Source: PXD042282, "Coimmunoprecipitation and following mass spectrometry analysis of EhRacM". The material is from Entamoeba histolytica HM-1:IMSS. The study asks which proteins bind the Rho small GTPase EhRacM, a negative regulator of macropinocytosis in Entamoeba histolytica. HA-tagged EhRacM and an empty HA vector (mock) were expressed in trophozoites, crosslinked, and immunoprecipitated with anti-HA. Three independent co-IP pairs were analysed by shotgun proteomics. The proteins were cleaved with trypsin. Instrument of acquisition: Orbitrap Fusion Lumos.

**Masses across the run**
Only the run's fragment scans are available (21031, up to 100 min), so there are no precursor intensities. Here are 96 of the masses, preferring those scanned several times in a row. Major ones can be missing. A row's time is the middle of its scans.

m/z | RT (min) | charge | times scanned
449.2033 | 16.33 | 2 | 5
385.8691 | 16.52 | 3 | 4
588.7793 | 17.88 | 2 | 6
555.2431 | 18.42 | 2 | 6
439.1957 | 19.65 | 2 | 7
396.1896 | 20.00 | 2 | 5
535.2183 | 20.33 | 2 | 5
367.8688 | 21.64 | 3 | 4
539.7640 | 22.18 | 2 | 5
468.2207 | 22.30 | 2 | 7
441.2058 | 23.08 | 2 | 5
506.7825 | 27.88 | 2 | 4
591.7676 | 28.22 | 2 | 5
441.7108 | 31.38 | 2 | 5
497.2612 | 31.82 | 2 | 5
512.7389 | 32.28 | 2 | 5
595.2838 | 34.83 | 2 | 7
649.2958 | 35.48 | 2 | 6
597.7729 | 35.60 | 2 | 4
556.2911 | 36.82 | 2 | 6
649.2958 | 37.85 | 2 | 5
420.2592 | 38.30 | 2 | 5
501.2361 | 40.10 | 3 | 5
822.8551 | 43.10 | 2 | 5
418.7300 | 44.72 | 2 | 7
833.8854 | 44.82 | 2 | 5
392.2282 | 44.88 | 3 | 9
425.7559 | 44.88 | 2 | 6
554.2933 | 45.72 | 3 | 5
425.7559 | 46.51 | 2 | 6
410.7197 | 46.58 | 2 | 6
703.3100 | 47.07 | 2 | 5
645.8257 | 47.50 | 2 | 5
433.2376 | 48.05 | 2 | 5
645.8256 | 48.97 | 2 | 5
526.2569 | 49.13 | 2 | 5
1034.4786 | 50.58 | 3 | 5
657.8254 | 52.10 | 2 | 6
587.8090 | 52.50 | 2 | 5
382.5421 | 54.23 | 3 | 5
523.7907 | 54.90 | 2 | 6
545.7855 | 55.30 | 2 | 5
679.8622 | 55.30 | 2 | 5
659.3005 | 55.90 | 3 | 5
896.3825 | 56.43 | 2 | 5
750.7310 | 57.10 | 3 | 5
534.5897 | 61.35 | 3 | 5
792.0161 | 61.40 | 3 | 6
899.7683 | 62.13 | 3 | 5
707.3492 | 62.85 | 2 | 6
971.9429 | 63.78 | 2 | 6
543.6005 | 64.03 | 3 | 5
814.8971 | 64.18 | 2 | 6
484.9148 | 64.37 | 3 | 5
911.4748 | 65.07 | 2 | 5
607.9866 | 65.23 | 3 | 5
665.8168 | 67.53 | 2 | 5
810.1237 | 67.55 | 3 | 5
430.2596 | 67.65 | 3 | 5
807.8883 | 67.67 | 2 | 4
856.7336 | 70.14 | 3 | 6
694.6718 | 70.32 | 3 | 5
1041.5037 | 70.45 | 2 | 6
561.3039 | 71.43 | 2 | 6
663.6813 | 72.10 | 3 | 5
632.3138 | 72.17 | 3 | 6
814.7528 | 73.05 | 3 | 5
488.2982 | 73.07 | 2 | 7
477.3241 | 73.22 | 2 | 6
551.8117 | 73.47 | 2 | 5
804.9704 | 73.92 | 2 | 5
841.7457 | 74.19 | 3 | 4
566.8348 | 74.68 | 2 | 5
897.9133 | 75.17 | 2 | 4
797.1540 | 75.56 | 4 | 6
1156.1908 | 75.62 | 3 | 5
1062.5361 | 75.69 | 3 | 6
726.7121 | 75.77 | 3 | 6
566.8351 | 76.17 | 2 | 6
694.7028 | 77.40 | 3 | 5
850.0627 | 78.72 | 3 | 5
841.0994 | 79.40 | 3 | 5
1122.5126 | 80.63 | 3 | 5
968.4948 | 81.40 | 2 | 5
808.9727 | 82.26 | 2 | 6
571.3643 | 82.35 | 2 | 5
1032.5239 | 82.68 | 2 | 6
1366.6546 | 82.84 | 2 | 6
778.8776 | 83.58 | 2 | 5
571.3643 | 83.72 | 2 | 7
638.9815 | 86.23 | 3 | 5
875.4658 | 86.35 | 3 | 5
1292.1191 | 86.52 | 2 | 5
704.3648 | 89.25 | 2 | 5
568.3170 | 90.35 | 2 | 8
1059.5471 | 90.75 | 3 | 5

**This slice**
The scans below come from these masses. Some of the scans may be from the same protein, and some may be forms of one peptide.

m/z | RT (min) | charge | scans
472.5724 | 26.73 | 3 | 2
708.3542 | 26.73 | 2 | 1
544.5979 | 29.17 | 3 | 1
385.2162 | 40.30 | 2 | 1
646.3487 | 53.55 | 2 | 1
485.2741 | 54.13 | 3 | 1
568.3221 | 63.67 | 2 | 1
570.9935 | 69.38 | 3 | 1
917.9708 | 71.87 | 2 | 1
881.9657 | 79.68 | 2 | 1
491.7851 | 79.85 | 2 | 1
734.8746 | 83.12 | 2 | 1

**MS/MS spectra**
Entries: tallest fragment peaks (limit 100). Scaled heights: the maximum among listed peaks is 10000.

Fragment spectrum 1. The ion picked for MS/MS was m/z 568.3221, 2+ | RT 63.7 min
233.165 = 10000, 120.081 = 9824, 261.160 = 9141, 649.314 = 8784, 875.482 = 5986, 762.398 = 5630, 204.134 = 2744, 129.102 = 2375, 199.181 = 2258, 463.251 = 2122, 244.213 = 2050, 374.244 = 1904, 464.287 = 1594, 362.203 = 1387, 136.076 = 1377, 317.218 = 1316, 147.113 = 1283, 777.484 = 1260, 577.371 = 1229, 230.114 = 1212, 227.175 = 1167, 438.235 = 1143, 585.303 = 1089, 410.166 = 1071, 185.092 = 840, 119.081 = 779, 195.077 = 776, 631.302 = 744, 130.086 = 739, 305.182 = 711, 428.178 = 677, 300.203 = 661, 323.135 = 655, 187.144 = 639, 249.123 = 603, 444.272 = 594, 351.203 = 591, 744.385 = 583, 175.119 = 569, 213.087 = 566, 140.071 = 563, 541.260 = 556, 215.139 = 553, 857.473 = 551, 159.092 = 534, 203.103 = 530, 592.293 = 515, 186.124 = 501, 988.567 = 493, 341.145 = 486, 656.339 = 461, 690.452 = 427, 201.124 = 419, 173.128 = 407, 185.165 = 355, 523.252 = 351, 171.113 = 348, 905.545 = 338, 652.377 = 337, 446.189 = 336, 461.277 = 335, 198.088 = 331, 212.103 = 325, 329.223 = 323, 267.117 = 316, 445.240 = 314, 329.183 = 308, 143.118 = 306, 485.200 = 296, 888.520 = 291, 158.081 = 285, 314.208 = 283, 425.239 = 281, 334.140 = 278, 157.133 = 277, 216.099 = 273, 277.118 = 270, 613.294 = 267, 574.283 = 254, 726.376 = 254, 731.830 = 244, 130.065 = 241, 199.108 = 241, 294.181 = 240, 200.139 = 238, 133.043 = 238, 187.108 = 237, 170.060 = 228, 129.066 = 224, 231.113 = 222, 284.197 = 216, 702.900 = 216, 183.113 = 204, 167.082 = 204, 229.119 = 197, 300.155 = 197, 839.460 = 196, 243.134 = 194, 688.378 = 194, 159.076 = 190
Matched peaks: 147.113 y1 | 204.134 y2 | 305.182 y3 | 362.203 y4 | 463.251 y5 | 592.293 y6 | 649.314 y7 | 762.398 y8 | 875.482 y9 | 988.567 y10 | 261.160 b2 | 374.244 b3 | 129.102 y1-H2O | 130.086 y1-NH3 | 186.124 y2-H2O | 187.108 y2-NH3 | 445.240 y5-H2O | 574.283 y6-H2O | 631.302 y7-H2O | 744.385 y8-H2O | 857.473 y9-H2O | 233.165 a2 | 143.118 internal IG-CO | 159.076 internal TG | 171.113 internal IG | 198.088 internal GTG-H2O | 199.181 internal LL-CO | 216.099 internal GTG | 227.175 internal LL | 284.197 internal LIG | 300.155 internal IGE | 120.081 imm. F
Interpretation: FLLIGETGTGK
Confidence: near certain
Alternative assignments: -

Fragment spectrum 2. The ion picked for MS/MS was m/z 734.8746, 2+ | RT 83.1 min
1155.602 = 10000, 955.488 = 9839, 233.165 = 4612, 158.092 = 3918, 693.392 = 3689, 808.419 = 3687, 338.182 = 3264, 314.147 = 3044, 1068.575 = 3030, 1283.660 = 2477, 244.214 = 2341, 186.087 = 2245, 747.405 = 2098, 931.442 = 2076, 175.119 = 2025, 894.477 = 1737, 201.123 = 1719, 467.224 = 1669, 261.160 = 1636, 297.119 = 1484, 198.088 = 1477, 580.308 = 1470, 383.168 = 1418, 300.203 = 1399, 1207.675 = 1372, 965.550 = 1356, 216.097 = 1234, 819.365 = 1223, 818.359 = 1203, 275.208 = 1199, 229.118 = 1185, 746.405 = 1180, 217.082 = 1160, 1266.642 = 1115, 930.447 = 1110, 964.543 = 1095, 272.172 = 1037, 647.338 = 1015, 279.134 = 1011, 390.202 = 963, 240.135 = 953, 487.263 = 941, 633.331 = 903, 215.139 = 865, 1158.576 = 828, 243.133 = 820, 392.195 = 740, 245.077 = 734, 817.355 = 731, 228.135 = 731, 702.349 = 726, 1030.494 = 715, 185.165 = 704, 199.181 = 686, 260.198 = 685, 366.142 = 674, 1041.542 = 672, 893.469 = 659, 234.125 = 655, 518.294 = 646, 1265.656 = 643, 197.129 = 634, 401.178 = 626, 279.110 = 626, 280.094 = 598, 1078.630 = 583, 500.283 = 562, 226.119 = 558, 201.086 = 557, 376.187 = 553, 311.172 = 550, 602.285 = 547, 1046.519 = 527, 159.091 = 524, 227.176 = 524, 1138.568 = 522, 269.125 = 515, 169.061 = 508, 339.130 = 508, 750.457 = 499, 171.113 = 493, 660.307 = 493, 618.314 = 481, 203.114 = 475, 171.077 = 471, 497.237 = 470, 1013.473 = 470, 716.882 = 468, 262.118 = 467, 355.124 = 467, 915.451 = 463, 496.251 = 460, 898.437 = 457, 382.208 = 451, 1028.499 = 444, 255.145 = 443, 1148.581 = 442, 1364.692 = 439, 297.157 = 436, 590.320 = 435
Matched peaks: 175.119 y1 | 338.182 y2 | 467.224 y3 | 580.308 y4 | 693.392 y5 | 808.419 y6 | 955.488 y7 | 1068.575 y8 | 1155.602 y9 | 1283.660 y10 | 186.087 b2 | 314.147 b3 | 401.178 b4 | 1138.568 y9-NH3 | 1265.656 y10-H2O | 1266.642 y10-NH3 | 633.331 y10-H2O++ | 169.061 b2-NH3 | 297.119 b3-NH3 | 383.168 b4-H2O | 496.251 b5-H2O | 497.237 b5-NH3 | 158.092 a2 | 198.088 internal QS-H2O | 199.181 internal LI-CO | 201.123 internal SI | 215.139 internal IE-CO | 216.097 internal QS | 227.176 internal LI | 229.118 internal DL | 233.165 internal IF-CO | 243.133 internal IE | 261.160 internal IF | 376.187 internal IFD
Interpretation: NAQSIFDLIEYR
Confidence: near certain
Alternative assignments: -

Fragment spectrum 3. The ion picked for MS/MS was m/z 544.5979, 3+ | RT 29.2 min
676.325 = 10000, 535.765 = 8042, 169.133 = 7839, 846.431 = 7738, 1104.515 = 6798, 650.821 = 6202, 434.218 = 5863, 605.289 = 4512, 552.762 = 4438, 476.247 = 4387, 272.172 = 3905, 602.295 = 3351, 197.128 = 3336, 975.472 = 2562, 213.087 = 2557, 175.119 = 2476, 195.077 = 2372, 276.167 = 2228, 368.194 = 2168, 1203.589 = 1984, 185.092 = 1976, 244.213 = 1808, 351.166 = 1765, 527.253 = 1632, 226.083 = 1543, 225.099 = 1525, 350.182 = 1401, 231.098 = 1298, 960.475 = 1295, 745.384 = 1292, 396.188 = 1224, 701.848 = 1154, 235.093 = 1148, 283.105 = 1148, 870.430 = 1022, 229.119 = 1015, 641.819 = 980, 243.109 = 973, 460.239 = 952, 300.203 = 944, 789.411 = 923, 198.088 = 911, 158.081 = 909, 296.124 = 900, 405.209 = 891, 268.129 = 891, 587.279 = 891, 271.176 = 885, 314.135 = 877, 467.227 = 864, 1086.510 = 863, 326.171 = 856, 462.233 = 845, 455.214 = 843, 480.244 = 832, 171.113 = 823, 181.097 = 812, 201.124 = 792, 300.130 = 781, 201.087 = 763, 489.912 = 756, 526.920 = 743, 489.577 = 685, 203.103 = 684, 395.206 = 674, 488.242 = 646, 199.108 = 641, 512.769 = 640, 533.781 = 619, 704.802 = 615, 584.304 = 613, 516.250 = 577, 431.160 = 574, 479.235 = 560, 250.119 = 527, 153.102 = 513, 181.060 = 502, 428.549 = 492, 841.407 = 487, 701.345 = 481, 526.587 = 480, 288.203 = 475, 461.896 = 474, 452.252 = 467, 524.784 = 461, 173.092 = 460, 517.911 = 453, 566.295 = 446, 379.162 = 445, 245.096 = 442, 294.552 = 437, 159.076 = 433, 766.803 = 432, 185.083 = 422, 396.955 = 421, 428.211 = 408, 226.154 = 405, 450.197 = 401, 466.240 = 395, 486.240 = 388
Matched peaks: 235.093 y2 | 460.239 y4 | 745.384 y6 | 846.431 y7 | 975.472 y8 | 488.242 y8++ | 1104.515 y9 | 552.762 y9++ | 1203.589 y10 | 602.295 y10++ | 650.821 y11++ | 434.218 y11+++ | 701.345 y12++ | 231.098 b2 | 173.092 y3-H2O++ | 479.235 y8-H2O++ | 1086.510 y9-H2O | 641.819 y11-H2O++ | 213.087 b2-H2O | 314.135 b3-H2O | 203.103 a2 | 326.171 internal PVE | 455.214 internal PVEE
Interpretation: ETTPVEETERPKTD
Confidence: near certain
Alternative assignments: -
Apparently also in the isolation window: QNGLAEAETR, 2+, precursor 544.77. Ions: 175.119 y1 | 243.109 b2 | 276.167 y2 | 300.130 b3 | 405.209 y3 | 476.247 y4 | 605.289 y5 | 676.325 y6 | 789.411 y7 | 960.475 y9

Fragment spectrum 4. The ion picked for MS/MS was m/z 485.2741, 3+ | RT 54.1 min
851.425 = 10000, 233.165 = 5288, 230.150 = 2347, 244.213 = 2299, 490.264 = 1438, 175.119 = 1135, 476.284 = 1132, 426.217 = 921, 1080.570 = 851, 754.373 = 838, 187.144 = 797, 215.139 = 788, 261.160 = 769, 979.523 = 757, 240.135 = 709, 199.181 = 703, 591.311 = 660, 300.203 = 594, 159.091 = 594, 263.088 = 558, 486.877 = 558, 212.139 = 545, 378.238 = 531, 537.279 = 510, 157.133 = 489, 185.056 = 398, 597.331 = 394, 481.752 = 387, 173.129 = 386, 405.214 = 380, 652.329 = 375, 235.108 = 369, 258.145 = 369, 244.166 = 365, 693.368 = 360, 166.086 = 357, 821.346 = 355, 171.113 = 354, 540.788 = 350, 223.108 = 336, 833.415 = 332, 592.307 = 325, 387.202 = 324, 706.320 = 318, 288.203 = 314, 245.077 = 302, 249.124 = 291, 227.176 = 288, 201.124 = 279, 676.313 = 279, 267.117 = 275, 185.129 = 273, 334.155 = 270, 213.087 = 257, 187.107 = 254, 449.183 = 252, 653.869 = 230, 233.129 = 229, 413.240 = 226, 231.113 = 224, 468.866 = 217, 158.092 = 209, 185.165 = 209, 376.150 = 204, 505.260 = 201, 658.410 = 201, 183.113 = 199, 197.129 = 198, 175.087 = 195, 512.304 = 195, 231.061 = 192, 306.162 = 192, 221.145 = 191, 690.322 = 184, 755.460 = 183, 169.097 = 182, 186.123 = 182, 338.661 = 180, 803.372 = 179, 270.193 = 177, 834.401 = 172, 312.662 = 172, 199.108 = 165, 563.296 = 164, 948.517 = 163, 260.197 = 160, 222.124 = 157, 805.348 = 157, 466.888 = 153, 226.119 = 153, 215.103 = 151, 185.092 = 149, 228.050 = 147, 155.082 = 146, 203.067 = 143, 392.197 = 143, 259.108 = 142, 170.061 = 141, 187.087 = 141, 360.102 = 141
Matched peaks: 175.119 y1 | 288.203 y2 | 476.284 y4 | 591.311 y5 | 754.373 y6 | 851.425 y7 | 426.217 y7++ | 979.523 y8 | 490.264 y8++ | 1080.570 y9 | 540.788 y9++ | 597.331 y10++ | 653.869 y11++ | 261.160 b2 | 158.092 y1-NH3 | 270.193 y2-H2O | 186.123 y3-H2O++ | 833.415 y7-H2O | 834.401 y7-NH3 | 481.752 y8-NH3++ | 233.165 a2 | 185.056 internal DS-H2O | 187.144 internal IT-CO | 197.129 internal IT-H2O | 199.181 internal II-CO | 203.067 internal DS | 212.139 internal TK-H2O | 215.139 internal IT | 227.176 internal II | 230.150 internal TK | 376.150 internal PYD
Interpretation: FIITKPYDSTIR
Confidence: near certain
Alternative assignments: -

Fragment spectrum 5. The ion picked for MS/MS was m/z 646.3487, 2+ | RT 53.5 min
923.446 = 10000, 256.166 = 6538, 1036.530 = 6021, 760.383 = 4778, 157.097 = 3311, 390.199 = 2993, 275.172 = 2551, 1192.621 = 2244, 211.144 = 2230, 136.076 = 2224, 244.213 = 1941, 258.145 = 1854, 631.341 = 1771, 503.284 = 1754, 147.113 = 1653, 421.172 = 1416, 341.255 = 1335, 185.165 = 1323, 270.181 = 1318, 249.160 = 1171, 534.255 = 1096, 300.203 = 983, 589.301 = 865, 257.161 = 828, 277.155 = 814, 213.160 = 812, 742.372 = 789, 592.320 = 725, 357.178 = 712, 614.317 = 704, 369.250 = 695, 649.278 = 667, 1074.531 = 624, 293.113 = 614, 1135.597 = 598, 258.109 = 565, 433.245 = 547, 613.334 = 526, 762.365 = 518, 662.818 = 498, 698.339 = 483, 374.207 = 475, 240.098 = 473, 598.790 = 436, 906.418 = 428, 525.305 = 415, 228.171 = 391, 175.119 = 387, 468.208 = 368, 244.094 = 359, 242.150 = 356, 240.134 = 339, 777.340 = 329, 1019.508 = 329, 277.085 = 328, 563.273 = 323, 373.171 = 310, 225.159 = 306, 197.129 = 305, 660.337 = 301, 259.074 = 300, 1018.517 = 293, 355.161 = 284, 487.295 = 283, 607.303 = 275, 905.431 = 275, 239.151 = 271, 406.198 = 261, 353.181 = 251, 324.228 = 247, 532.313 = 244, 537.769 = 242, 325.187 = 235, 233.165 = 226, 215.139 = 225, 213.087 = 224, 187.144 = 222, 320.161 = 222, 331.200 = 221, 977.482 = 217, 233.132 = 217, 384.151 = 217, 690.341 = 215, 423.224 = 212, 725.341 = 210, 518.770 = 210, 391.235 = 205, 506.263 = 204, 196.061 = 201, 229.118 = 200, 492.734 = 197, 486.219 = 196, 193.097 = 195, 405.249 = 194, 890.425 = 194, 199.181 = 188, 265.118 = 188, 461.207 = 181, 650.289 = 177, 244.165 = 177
Matched peaks: 147.113 y1 | 275.172 y2 | 390.199 y3 | 503.284 y4 | 631.341 y5 | 760.383 y6 | 923.446 y7 | 1036.530 y8 | 518.770 y8++ | 1135.597 y9 | 1192.621 y10 | 157.097 b2 | 256.166 b3 | 369.250 b4 | 532.313 b5 | 257.161 y2-H2O | 258.145 y2-NH3 | 373.171 y3-NH3 | 613.334 y5-H2O | 614.317 y5-NH3 | 742.372 y6-H2O | 905.431 y7-H2O | 906.418 y7-NH3 | 1018.517 y8-H2O | 1019.508 y8-NH3 | 228.171 a3 | 341.255 a4 | 185.165 internal VL-CO | 213.160 internal VL | 229.118 internal ID | 240.098 internal EQ-H2O | 242.150 internal QI | 244.094 internal DQ | 249.160 internal LY-CO | 258.109 internal EQ | 265.118 internal YE-CO | 270.181 internal GVL | 277.155 internal LY | 293.113 internal YE | 357.178 internal QID | 406.198 internal LYE | 421.172 internal YEQ | 433.245 internal GVLY | 486.219 internal EQID | 534.255 internal LYEQ | 136.076 imm. Y
Interpretation: VGVLYEQIDQK
Confidence: near certain
Alternative assignments: -

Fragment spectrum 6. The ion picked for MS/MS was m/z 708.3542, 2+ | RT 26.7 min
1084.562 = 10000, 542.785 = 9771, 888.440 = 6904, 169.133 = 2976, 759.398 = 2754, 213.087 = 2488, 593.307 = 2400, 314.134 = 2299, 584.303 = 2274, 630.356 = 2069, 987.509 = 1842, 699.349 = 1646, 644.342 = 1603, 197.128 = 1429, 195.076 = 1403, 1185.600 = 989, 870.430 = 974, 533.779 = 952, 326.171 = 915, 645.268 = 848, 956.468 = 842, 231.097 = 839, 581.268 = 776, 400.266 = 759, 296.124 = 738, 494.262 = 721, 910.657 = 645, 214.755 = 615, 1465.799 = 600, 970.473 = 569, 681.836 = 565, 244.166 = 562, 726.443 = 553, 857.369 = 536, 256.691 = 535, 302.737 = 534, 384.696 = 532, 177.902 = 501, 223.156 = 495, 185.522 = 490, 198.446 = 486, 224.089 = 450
Compared with scan 3, this peptide measures about 216.08 Da lighter. Shared peaks include scan 3's b2. Moved by the same mass: scan 3's y4 to 244.166 (y2 here), y7 to 630.356 (y5 here), y8 to 759.398 (y6 here), y9 to 888.440 (y7 here), y10 to 987.509 (y8 here).
Matched peaks: 244.166 y2 | 400.266 y3 | 630.356 y5 | 759.398 y6 | 888.440 y7 | 987.509 y8 | 494.262 y8++ | 1084.562 y9 | 542.785 y9++ | 1185.600 y10 | 593.307 y10++ | 231.097 b2 | 870.430 y7-H2O | 533.779 y9-H2O++ | 584.303 y10-H2O++ | 213.087 b2-H2O | 314.134 b3-H2O | 699.349 parent-H2O++ | 169.133 internal PV-CO | 197.128 internal PV | 326.171 internal PVE
Interpretation: ETTPVEETERPK
Confidence: near certain
Alternative assignments: -

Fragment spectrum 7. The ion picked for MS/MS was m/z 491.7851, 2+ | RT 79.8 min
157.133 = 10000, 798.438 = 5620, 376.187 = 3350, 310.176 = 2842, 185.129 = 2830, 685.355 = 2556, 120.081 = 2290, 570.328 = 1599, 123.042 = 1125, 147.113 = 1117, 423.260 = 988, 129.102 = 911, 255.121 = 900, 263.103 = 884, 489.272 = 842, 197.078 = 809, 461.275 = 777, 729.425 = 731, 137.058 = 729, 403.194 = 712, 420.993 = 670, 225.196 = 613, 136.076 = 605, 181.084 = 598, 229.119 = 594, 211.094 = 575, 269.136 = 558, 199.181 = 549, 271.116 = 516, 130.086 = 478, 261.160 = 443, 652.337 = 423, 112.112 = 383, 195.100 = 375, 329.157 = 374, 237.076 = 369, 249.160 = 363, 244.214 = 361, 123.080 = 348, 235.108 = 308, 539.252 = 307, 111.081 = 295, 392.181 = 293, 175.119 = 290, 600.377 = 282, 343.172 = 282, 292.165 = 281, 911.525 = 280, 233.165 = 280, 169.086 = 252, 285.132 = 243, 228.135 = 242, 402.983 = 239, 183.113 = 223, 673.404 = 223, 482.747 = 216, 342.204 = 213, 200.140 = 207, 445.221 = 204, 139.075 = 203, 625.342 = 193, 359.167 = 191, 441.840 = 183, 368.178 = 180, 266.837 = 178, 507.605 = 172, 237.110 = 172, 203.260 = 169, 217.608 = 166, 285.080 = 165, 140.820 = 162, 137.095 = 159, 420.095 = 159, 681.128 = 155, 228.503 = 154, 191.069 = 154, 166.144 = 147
Matched peaks: 147.113 y1 | 310.176 y2 | 423.260 y3 | 570.328 y4 | 685.355 y5 | 798.438 y6 | 911.525 y7 | 185.129 b2 | 129.102 y1-H2O | 130.086 y1-NH3 | 292.165 y2-H2O | 157.133 a2 | 229.119 internal LD | 233.165 internal FL-CO | 235.108 internal DF-CO | 261.160 internal FL | 263.103 internal DF | 342.204 internal LLD | 376.187 internal LDF | 489.272 internal LLDF | 539.252 internal DFLY | 120.081 imm. F | 136.076 imm. Y
Interpretation: ALLDFLYK
Confidence: near certain
Alternative assignments: -

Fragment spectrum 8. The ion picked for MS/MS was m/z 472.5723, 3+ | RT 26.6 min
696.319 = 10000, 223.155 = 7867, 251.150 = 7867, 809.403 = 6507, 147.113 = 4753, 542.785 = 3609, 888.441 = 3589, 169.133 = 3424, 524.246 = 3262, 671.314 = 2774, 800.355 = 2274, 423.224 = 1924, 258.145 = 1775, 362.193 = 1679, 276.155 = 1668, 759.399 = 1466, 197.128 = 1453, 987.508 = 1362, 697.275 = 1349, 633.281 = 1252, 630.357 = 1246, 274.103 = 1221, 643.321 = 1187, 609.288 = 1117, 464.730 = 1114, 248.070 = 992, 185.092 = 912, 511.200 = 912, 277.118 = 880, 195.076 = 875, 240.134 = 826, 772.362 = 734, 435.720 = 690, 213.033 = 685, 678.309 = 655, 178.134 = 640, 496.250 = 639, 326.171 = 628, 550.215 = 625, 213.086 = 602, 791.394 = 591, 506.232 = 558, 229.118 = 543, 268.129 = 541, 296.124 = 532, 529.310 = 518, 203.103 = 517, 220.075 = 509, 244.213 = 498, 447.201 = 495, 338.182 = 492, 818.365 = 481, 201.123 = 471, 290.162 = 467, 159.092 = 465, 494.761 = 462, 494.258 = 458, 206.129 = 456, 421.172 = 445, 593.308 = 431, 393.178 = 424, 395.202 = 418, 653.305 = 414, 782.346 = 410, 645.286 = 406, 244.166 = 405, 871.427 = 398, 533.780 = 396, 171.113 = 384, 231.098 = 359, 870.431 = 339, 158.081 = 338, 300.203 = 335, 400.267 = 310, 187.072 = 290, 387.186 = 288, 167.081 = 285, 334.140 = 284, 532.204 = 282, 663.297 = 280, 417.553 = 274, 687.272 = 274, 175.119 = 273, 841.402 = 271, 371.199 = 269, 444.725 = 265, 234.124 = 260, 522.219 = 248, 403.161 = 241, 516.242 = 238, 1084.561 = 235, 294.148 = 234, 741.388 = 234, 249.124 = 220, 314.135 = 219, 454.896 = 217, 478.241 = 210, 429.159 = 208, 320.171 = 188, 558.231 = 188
The same neutral mass as scan 6, at another charge and at about the same time. Shared peaks include that scan's y5, y6, y7, y8, y8++, y9, y9++ and y10++.
Matched peaks: 147.113 y1 | 244.166 y2 | 400.267 y3 | 529.310 y4 | 630.357 y5 | 759.399 y6 | 888.441 y7 | 444.725 y7++ | 987.508 y8 | 494.258 y8++ | 1084.561 y9 | 542.785 y9++ | 362.193 y9+++ | 593.308 y10++ | 231.098 b2 | 741.388 y6-H2O | 371.199 y6-H2O++ | 870.431 y7-H2O | 435.720 y7-H2O++ | 533.780 y9-H2O++ | 213.086 b2-H2O | 314.135 b3-H2O | 203.103 a2 | 326.171 internal PVE | 516.242 internal ETER | 494.761 y8++ M+1
Interpretation: ETTPVEETERPK
Confidence: near certain
Alternative assignments: -

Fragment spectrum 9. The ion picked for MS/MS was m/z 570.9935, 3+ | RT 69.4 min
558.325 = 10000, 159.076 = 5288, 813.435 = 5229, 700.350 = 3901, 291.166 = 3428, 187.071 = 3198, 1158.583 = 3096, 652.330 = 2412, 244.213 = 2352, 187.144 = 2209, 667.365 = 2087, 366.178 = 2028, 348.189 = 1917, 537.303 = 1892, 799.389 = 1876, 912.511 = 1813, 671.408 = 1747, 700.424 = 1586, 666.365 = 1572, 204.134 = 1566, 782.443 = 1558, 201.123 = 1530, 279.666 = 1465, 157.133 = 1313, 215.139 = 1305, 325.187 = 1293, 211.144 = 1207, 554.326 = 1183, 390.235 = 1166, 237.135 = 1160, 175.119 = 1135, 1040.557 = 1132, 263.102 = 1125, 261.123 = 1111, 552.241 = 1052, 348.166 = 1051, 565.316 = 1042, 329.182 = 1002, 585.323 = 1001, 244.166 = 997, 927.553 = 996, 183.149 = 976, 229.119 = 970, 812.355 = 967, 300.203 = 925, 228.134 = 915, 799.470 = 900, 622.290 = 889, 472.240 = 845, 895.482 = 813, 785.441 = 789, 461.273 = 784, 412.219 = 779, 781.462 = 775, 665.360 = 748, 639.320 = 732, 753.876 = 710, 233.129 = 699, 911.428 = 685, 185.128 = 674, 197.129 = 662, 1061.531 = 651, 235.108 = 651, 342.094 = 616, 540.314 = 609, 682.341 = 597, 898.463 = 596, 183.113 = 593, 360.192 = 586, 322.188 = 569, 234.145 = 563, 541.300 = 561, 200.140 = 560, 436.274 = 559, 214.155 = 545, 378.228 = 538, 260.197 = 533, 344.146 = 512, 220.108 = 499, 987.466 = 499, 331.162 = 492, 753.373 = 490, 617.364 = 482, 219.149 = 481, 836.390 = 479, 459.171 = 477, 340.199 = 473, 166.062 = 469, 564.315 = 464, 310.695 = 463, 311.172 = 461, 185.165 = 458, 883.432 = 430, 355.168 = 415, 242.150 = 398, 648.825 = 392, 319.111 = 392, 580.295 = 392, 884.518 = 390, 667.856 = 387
Matched peaks: 234.145 y2 | 348.189 y3 | 461.273 y4 | 558.325 y5 | 279.666 y5++ | 671.408 y6 | 799.470 y7 | 472.240 b4 | 585.323 b5 | 700.350 b6 | 813.435 b7 | 912.511 b8 | 1040.557 b9 | 331.162 y3-NH3 | 540.314 y5-H2O | 541.300 y5-NH3 | 781.462 y7-H2O | 782.443 y7-NH3 | 682.341 b6-H2O | 895.482 b8-NH3 | 785.441 a7 | 565.316 parent-NH3+++ | 325.187 internal PLN | 344.146 internal LDD | 412.219 internal PLNS | 459.171 internal DDID
Interpretation: KLDDIDLVQIPLNSK
Confidence: near certain
Alternative assignments: -
Apparently also in the isolation window: GEEVHPYVFDFVSGK, 3+, precursor 570.61. Ions: 187.071 b2 | 204.134 y2 | 291.166 y3 | 390.235 y4 | 537.303 y5 | 552.241 b5 | 652.330 y6 | 812.355 b7 | 898.463 y8 | 911.428 b8 | 1061.531 y9 | 1158.583 y10

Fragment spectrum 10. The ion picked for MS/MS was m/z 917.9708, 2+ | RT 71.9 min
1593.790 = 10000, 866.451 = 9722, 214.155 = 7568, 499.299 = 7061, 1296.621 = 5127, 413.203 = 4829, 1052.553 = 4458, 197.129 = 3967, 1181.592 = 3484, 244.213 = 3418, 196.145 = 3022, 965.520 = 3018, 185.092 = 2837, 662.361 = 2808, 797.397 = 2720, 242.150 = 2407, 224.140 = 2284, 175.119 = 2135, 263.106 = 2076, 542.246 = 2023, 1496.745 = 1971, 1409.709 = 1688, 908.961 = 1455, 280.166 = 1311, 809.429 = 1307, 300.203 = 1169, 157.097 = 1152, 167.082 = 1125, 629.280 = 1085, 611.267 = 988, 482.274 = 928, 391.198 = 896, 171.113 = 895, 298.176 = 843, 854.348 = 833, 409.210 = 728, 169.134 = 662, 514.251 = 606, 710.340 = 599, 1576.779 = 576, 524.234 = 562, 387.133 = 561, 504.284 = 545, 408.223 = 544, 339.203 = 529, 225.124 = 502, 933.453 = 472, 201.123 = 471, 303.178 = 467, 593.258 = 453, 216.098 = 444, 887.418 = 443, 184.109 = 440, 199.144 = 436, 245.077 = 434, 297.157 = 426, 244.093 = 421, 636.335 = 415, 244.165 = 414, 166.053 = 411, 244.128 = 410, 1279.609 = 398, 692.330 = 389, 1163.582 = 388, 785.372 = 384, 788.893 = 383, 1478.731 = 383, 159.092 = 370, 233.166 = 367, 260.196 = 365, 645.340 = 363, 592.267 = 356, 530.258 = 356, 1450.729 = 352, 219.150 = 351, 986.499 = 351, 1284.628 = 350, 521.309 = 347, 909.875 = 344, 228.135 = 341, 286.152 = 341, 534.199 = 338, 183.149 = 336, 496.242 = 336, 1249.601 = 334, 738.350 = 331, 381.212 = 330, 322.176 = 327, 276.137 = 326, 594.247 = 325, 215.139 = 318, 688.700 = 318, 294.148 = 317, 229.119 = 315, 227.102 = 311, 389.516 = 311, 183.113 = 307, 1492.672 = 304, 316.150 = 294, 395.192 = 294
Matched peaks: 175.119 y1 | 303.178 y2 | 499.299 y4 | 662.361 y5 | 809.429 y6 | 866.451 y7 | 965.520 y8 | 1052.553 y9 | 1181.592 y10 | 1296.621 y11 | 1409.709 y12 | 1496.745 y13 | 1593.790 y14 | 797.397 y14++ | 242.150 b2 | 339.203 b3 | 286.152 y2-NH3 | 482.274 y4-NH3 | 645.340 y5-NH3 | 1163.582 y10-H2O | 1478.731 y13-H2O | 224.140 b2-H2O | 225.124 b2-NH3 | 322.176 b3-NH3 | 408.223 b4-H2O | 409.210 b4-NH3 | 521.309 b5-H2O | 636.335 b6-H2O | 214.155 a2 | 908.961 parent-H2O++ | 157.097 internal VG | 167.082 internal PS-H2O | 169.134 internal PV-CO | 183.113 internal SL-H2O | 185.092 internal PS | 197.129 internal PV | 201.123 internal SL | 228.135 internal VQ | 229.119 internal LD | 244.128 internal SVG | 245.077 internal DE | 280.166 internal LPS-H2O | 298.176 internal LPS | 316.150 internal SLD | 391.198 internal SVGF | 413.203 internal PSLD | 542.246 internal PSLDE | 629.280 internal PSLDES
Interpretation: QLPSLDESVGFYPVQR
Confidence: near certain
Alternative assignments: -

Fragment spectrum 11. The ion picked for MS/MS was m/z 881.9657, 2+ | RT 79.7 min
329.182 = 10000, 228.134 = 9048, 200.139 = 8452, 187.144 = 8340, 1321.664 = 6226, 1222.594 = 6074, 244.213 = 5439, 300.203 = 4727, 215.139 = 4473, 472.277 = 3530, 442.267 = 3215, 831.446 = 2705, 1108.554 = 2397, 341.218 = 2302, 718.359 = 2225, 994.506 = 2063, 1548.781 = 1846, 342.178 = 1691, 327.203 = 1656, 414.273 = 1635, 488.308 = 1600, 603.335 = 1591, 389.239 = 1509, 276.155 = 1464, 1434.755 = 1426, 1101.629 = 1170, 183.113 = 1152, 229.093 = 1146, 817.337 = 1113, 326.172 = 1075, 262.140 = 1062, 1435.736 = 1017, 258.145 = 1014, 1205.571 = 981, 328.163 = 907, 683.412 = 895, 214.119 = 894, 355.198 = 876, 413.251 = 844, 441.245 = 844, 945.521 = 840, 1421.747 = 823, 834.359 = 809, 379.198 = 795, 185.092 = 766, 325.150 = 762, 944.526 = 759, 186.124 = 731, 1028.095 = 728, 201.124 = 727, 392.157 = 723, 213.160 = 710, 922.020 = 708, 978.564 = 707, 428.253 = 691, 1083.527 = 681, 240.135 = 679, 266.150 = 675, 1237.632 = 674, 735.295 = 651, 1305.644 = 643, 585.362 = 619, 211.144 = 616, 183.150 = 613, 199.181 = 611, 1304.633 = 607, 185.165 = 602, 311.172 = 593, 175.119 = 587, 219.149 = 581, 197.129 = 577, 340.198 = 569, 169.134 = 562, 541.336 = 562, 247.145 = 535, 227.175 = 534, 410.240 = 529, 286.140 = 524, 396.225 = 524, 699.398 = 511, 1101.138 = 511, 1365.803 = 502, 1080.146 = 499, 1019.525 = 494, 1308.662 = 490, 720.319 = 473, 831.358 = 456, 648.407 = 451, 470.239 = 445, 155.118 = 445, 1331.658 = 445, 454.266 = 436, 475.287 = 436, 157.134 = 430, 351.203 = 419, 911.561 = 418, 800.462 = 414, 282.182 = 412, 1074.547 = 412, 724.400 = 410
Matched peaks: 276.155 y2 | 389.239 y3 | 488.308 y4 | 603.335 y5 | 718.359 y6 | 831.446 y7 | 994.506 y8 | 1108.554 y9 | 1222.594 y10 | 1321.664 y11 | 1434.755 y12 | 1548.781 y13 | 215.139 b2 | 329.182 b3 | 442.267 b4 | 541.336 b5 | 258.145 y2-H2O | 1205.571 y10-NH3 | 1304.633 y11-NH3 | 197.129 b2-H2O | 311.172 b3-H2O | 187.144 a2 | 414.273 a4 | 185.165 internal IV-CO | 186.124 internal VN-CO | 200.139 internal IN-CO | 213.160 internal IV | 214.119 internal VN | 228.134 internal IN | 229.093 internal NN | 327.203 internal NIV | 328.163 internal VNN | 341.218 internal INI | 392.157 internal NNY | 441.245 internal NIVN | 1305.644 y11-NH3 M+1
Interpretation: TINIVNNYLDDVIEK
Confidence: near certain
Alternative assignments: -

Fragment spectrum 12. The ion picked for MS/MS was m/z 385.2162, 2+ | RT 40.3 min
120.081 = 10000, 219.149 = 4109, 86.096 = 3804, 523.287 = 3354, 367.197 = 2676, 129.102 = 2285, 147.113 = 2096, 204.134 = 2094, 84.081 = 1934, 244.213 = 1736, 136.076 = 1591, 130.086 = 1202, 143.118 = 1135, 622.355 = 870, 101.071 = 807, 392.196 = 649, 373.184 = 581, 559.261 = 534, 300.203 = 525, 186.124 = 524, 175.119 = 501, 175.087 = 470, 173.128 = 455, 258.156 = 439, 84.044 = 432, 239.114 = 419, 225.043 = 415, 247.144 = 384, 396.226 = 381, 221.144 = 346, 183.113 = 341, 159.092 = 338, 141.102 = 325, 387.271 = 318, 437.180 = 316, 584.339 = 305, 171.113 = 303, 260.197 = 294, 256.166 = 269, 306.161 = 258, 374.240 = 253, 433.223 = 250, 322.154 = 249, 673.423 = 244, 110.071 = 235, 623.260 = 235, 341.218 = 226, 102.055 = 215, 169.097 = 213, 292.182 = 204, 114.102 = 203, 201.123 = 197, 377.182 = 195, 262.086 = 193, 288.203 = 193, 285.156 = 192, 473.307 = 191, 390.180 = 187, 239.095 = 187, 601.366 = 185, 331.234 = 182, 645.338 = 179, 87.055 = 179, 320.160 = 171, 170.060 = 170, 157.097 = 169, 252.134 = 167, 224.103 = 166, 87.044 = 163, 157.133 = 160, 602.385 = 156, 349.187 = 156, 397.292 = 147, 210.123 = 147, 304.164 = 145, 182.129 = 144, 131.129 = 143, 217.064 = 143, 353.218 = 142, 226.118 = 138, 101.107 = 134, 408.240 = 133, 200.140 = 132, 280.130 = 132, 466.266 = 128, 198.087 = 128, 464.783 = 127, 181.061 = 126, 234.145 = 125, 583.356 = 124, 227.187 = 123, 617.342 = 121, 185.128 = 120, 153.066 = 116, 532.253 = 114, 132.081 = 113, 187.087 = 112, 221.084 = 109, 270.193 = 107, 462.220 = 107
Matched peaks: 147.113 y1 | 204.134 y2 | 367.197 y3 | 466.266 y4 | 523.287 y5 | 622.355 y6 | 247.144 b2 | 304.164 b3 | 129.102 y1-H2O | 130.086 y1-NH3 | 186.124 y2-H2O | 349.187 y3-H2O | 219.149 a2 | 157.097 internal VG | 256.166 internal VGV | 320.160 internal GVY | 377.182 internal GVYG | 84.081 imm. K-NH3 | 101.107 imm. K | 120.081 imm. F | 136.076 imm. Y
Interpretation: FVGVYGK
Confidence: near certain
Alternative assignments: -

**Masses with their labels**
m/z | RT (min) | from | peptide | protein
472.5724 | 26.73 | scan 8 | ETTPVEETERPK | Endoplasmic reticulum transmembrane protein (C4M417)
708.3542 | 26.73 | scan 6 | ETTPVEETERPK | Endoplasmic reticulum transmembrane protein (C4M417)
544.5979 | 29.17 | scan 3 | ETTPVEETERPKTD | Endoplasmic reticulum transmembrane protein (C4M417)
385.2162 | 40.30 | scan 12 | FVGVYGK | Uncharacterized protein (C4LY38)
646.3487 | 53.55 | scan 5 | VGVLYEQIDQK | Endoplasmic reticulum transmembrane protein (C4M417)
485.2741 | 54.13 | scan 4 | FIITKPYDSTIR | Uncharacterized protein (C4LY38)
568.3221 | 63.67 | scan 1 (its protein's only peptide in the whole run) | FLLIGETGTGK | AIG1 family protein, putative (C4M5W9) (rests on one peptide)
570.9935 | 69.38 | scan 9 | KLDDIDLVQIPLNSK | Uncharacterized protein (C4LY38)
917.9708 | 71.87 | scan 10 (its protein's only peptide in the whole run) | QLPSLDESVGFYPVQR | Uncharacterized protein (C4M290) (rests on one peptide)
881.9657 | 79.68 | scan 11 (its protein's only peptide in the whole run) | TINIVNNYLDDVIEK | Uncharacterized protein (C4LU70) (rests on one peptide)
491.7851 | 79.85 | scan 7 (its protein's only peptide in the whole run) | ALLDFLYK | Protein RFT1 homolog (C4LSG7) (rests on one peptide)
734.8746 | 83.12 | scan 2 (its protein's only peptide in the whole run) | NAQSIFDLIEYR | Sel1 repeat protein (C4LYY4) (rests on one peptide)

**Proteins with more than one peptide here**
- Scans 3, 5, 6 and 8: 3 peptides of Endoplasmic reticulum transmembrane protein (EHI_195140, C4M417). These scans cover residues 116-126 and 139-152 of its 152 residues.
- Scans 4, 9 and 12: 3 peptides of Uncharacterized protein (EHI_177340, C4LY38). These scans cover residues 101-115 and 236-254 of its 342 residues.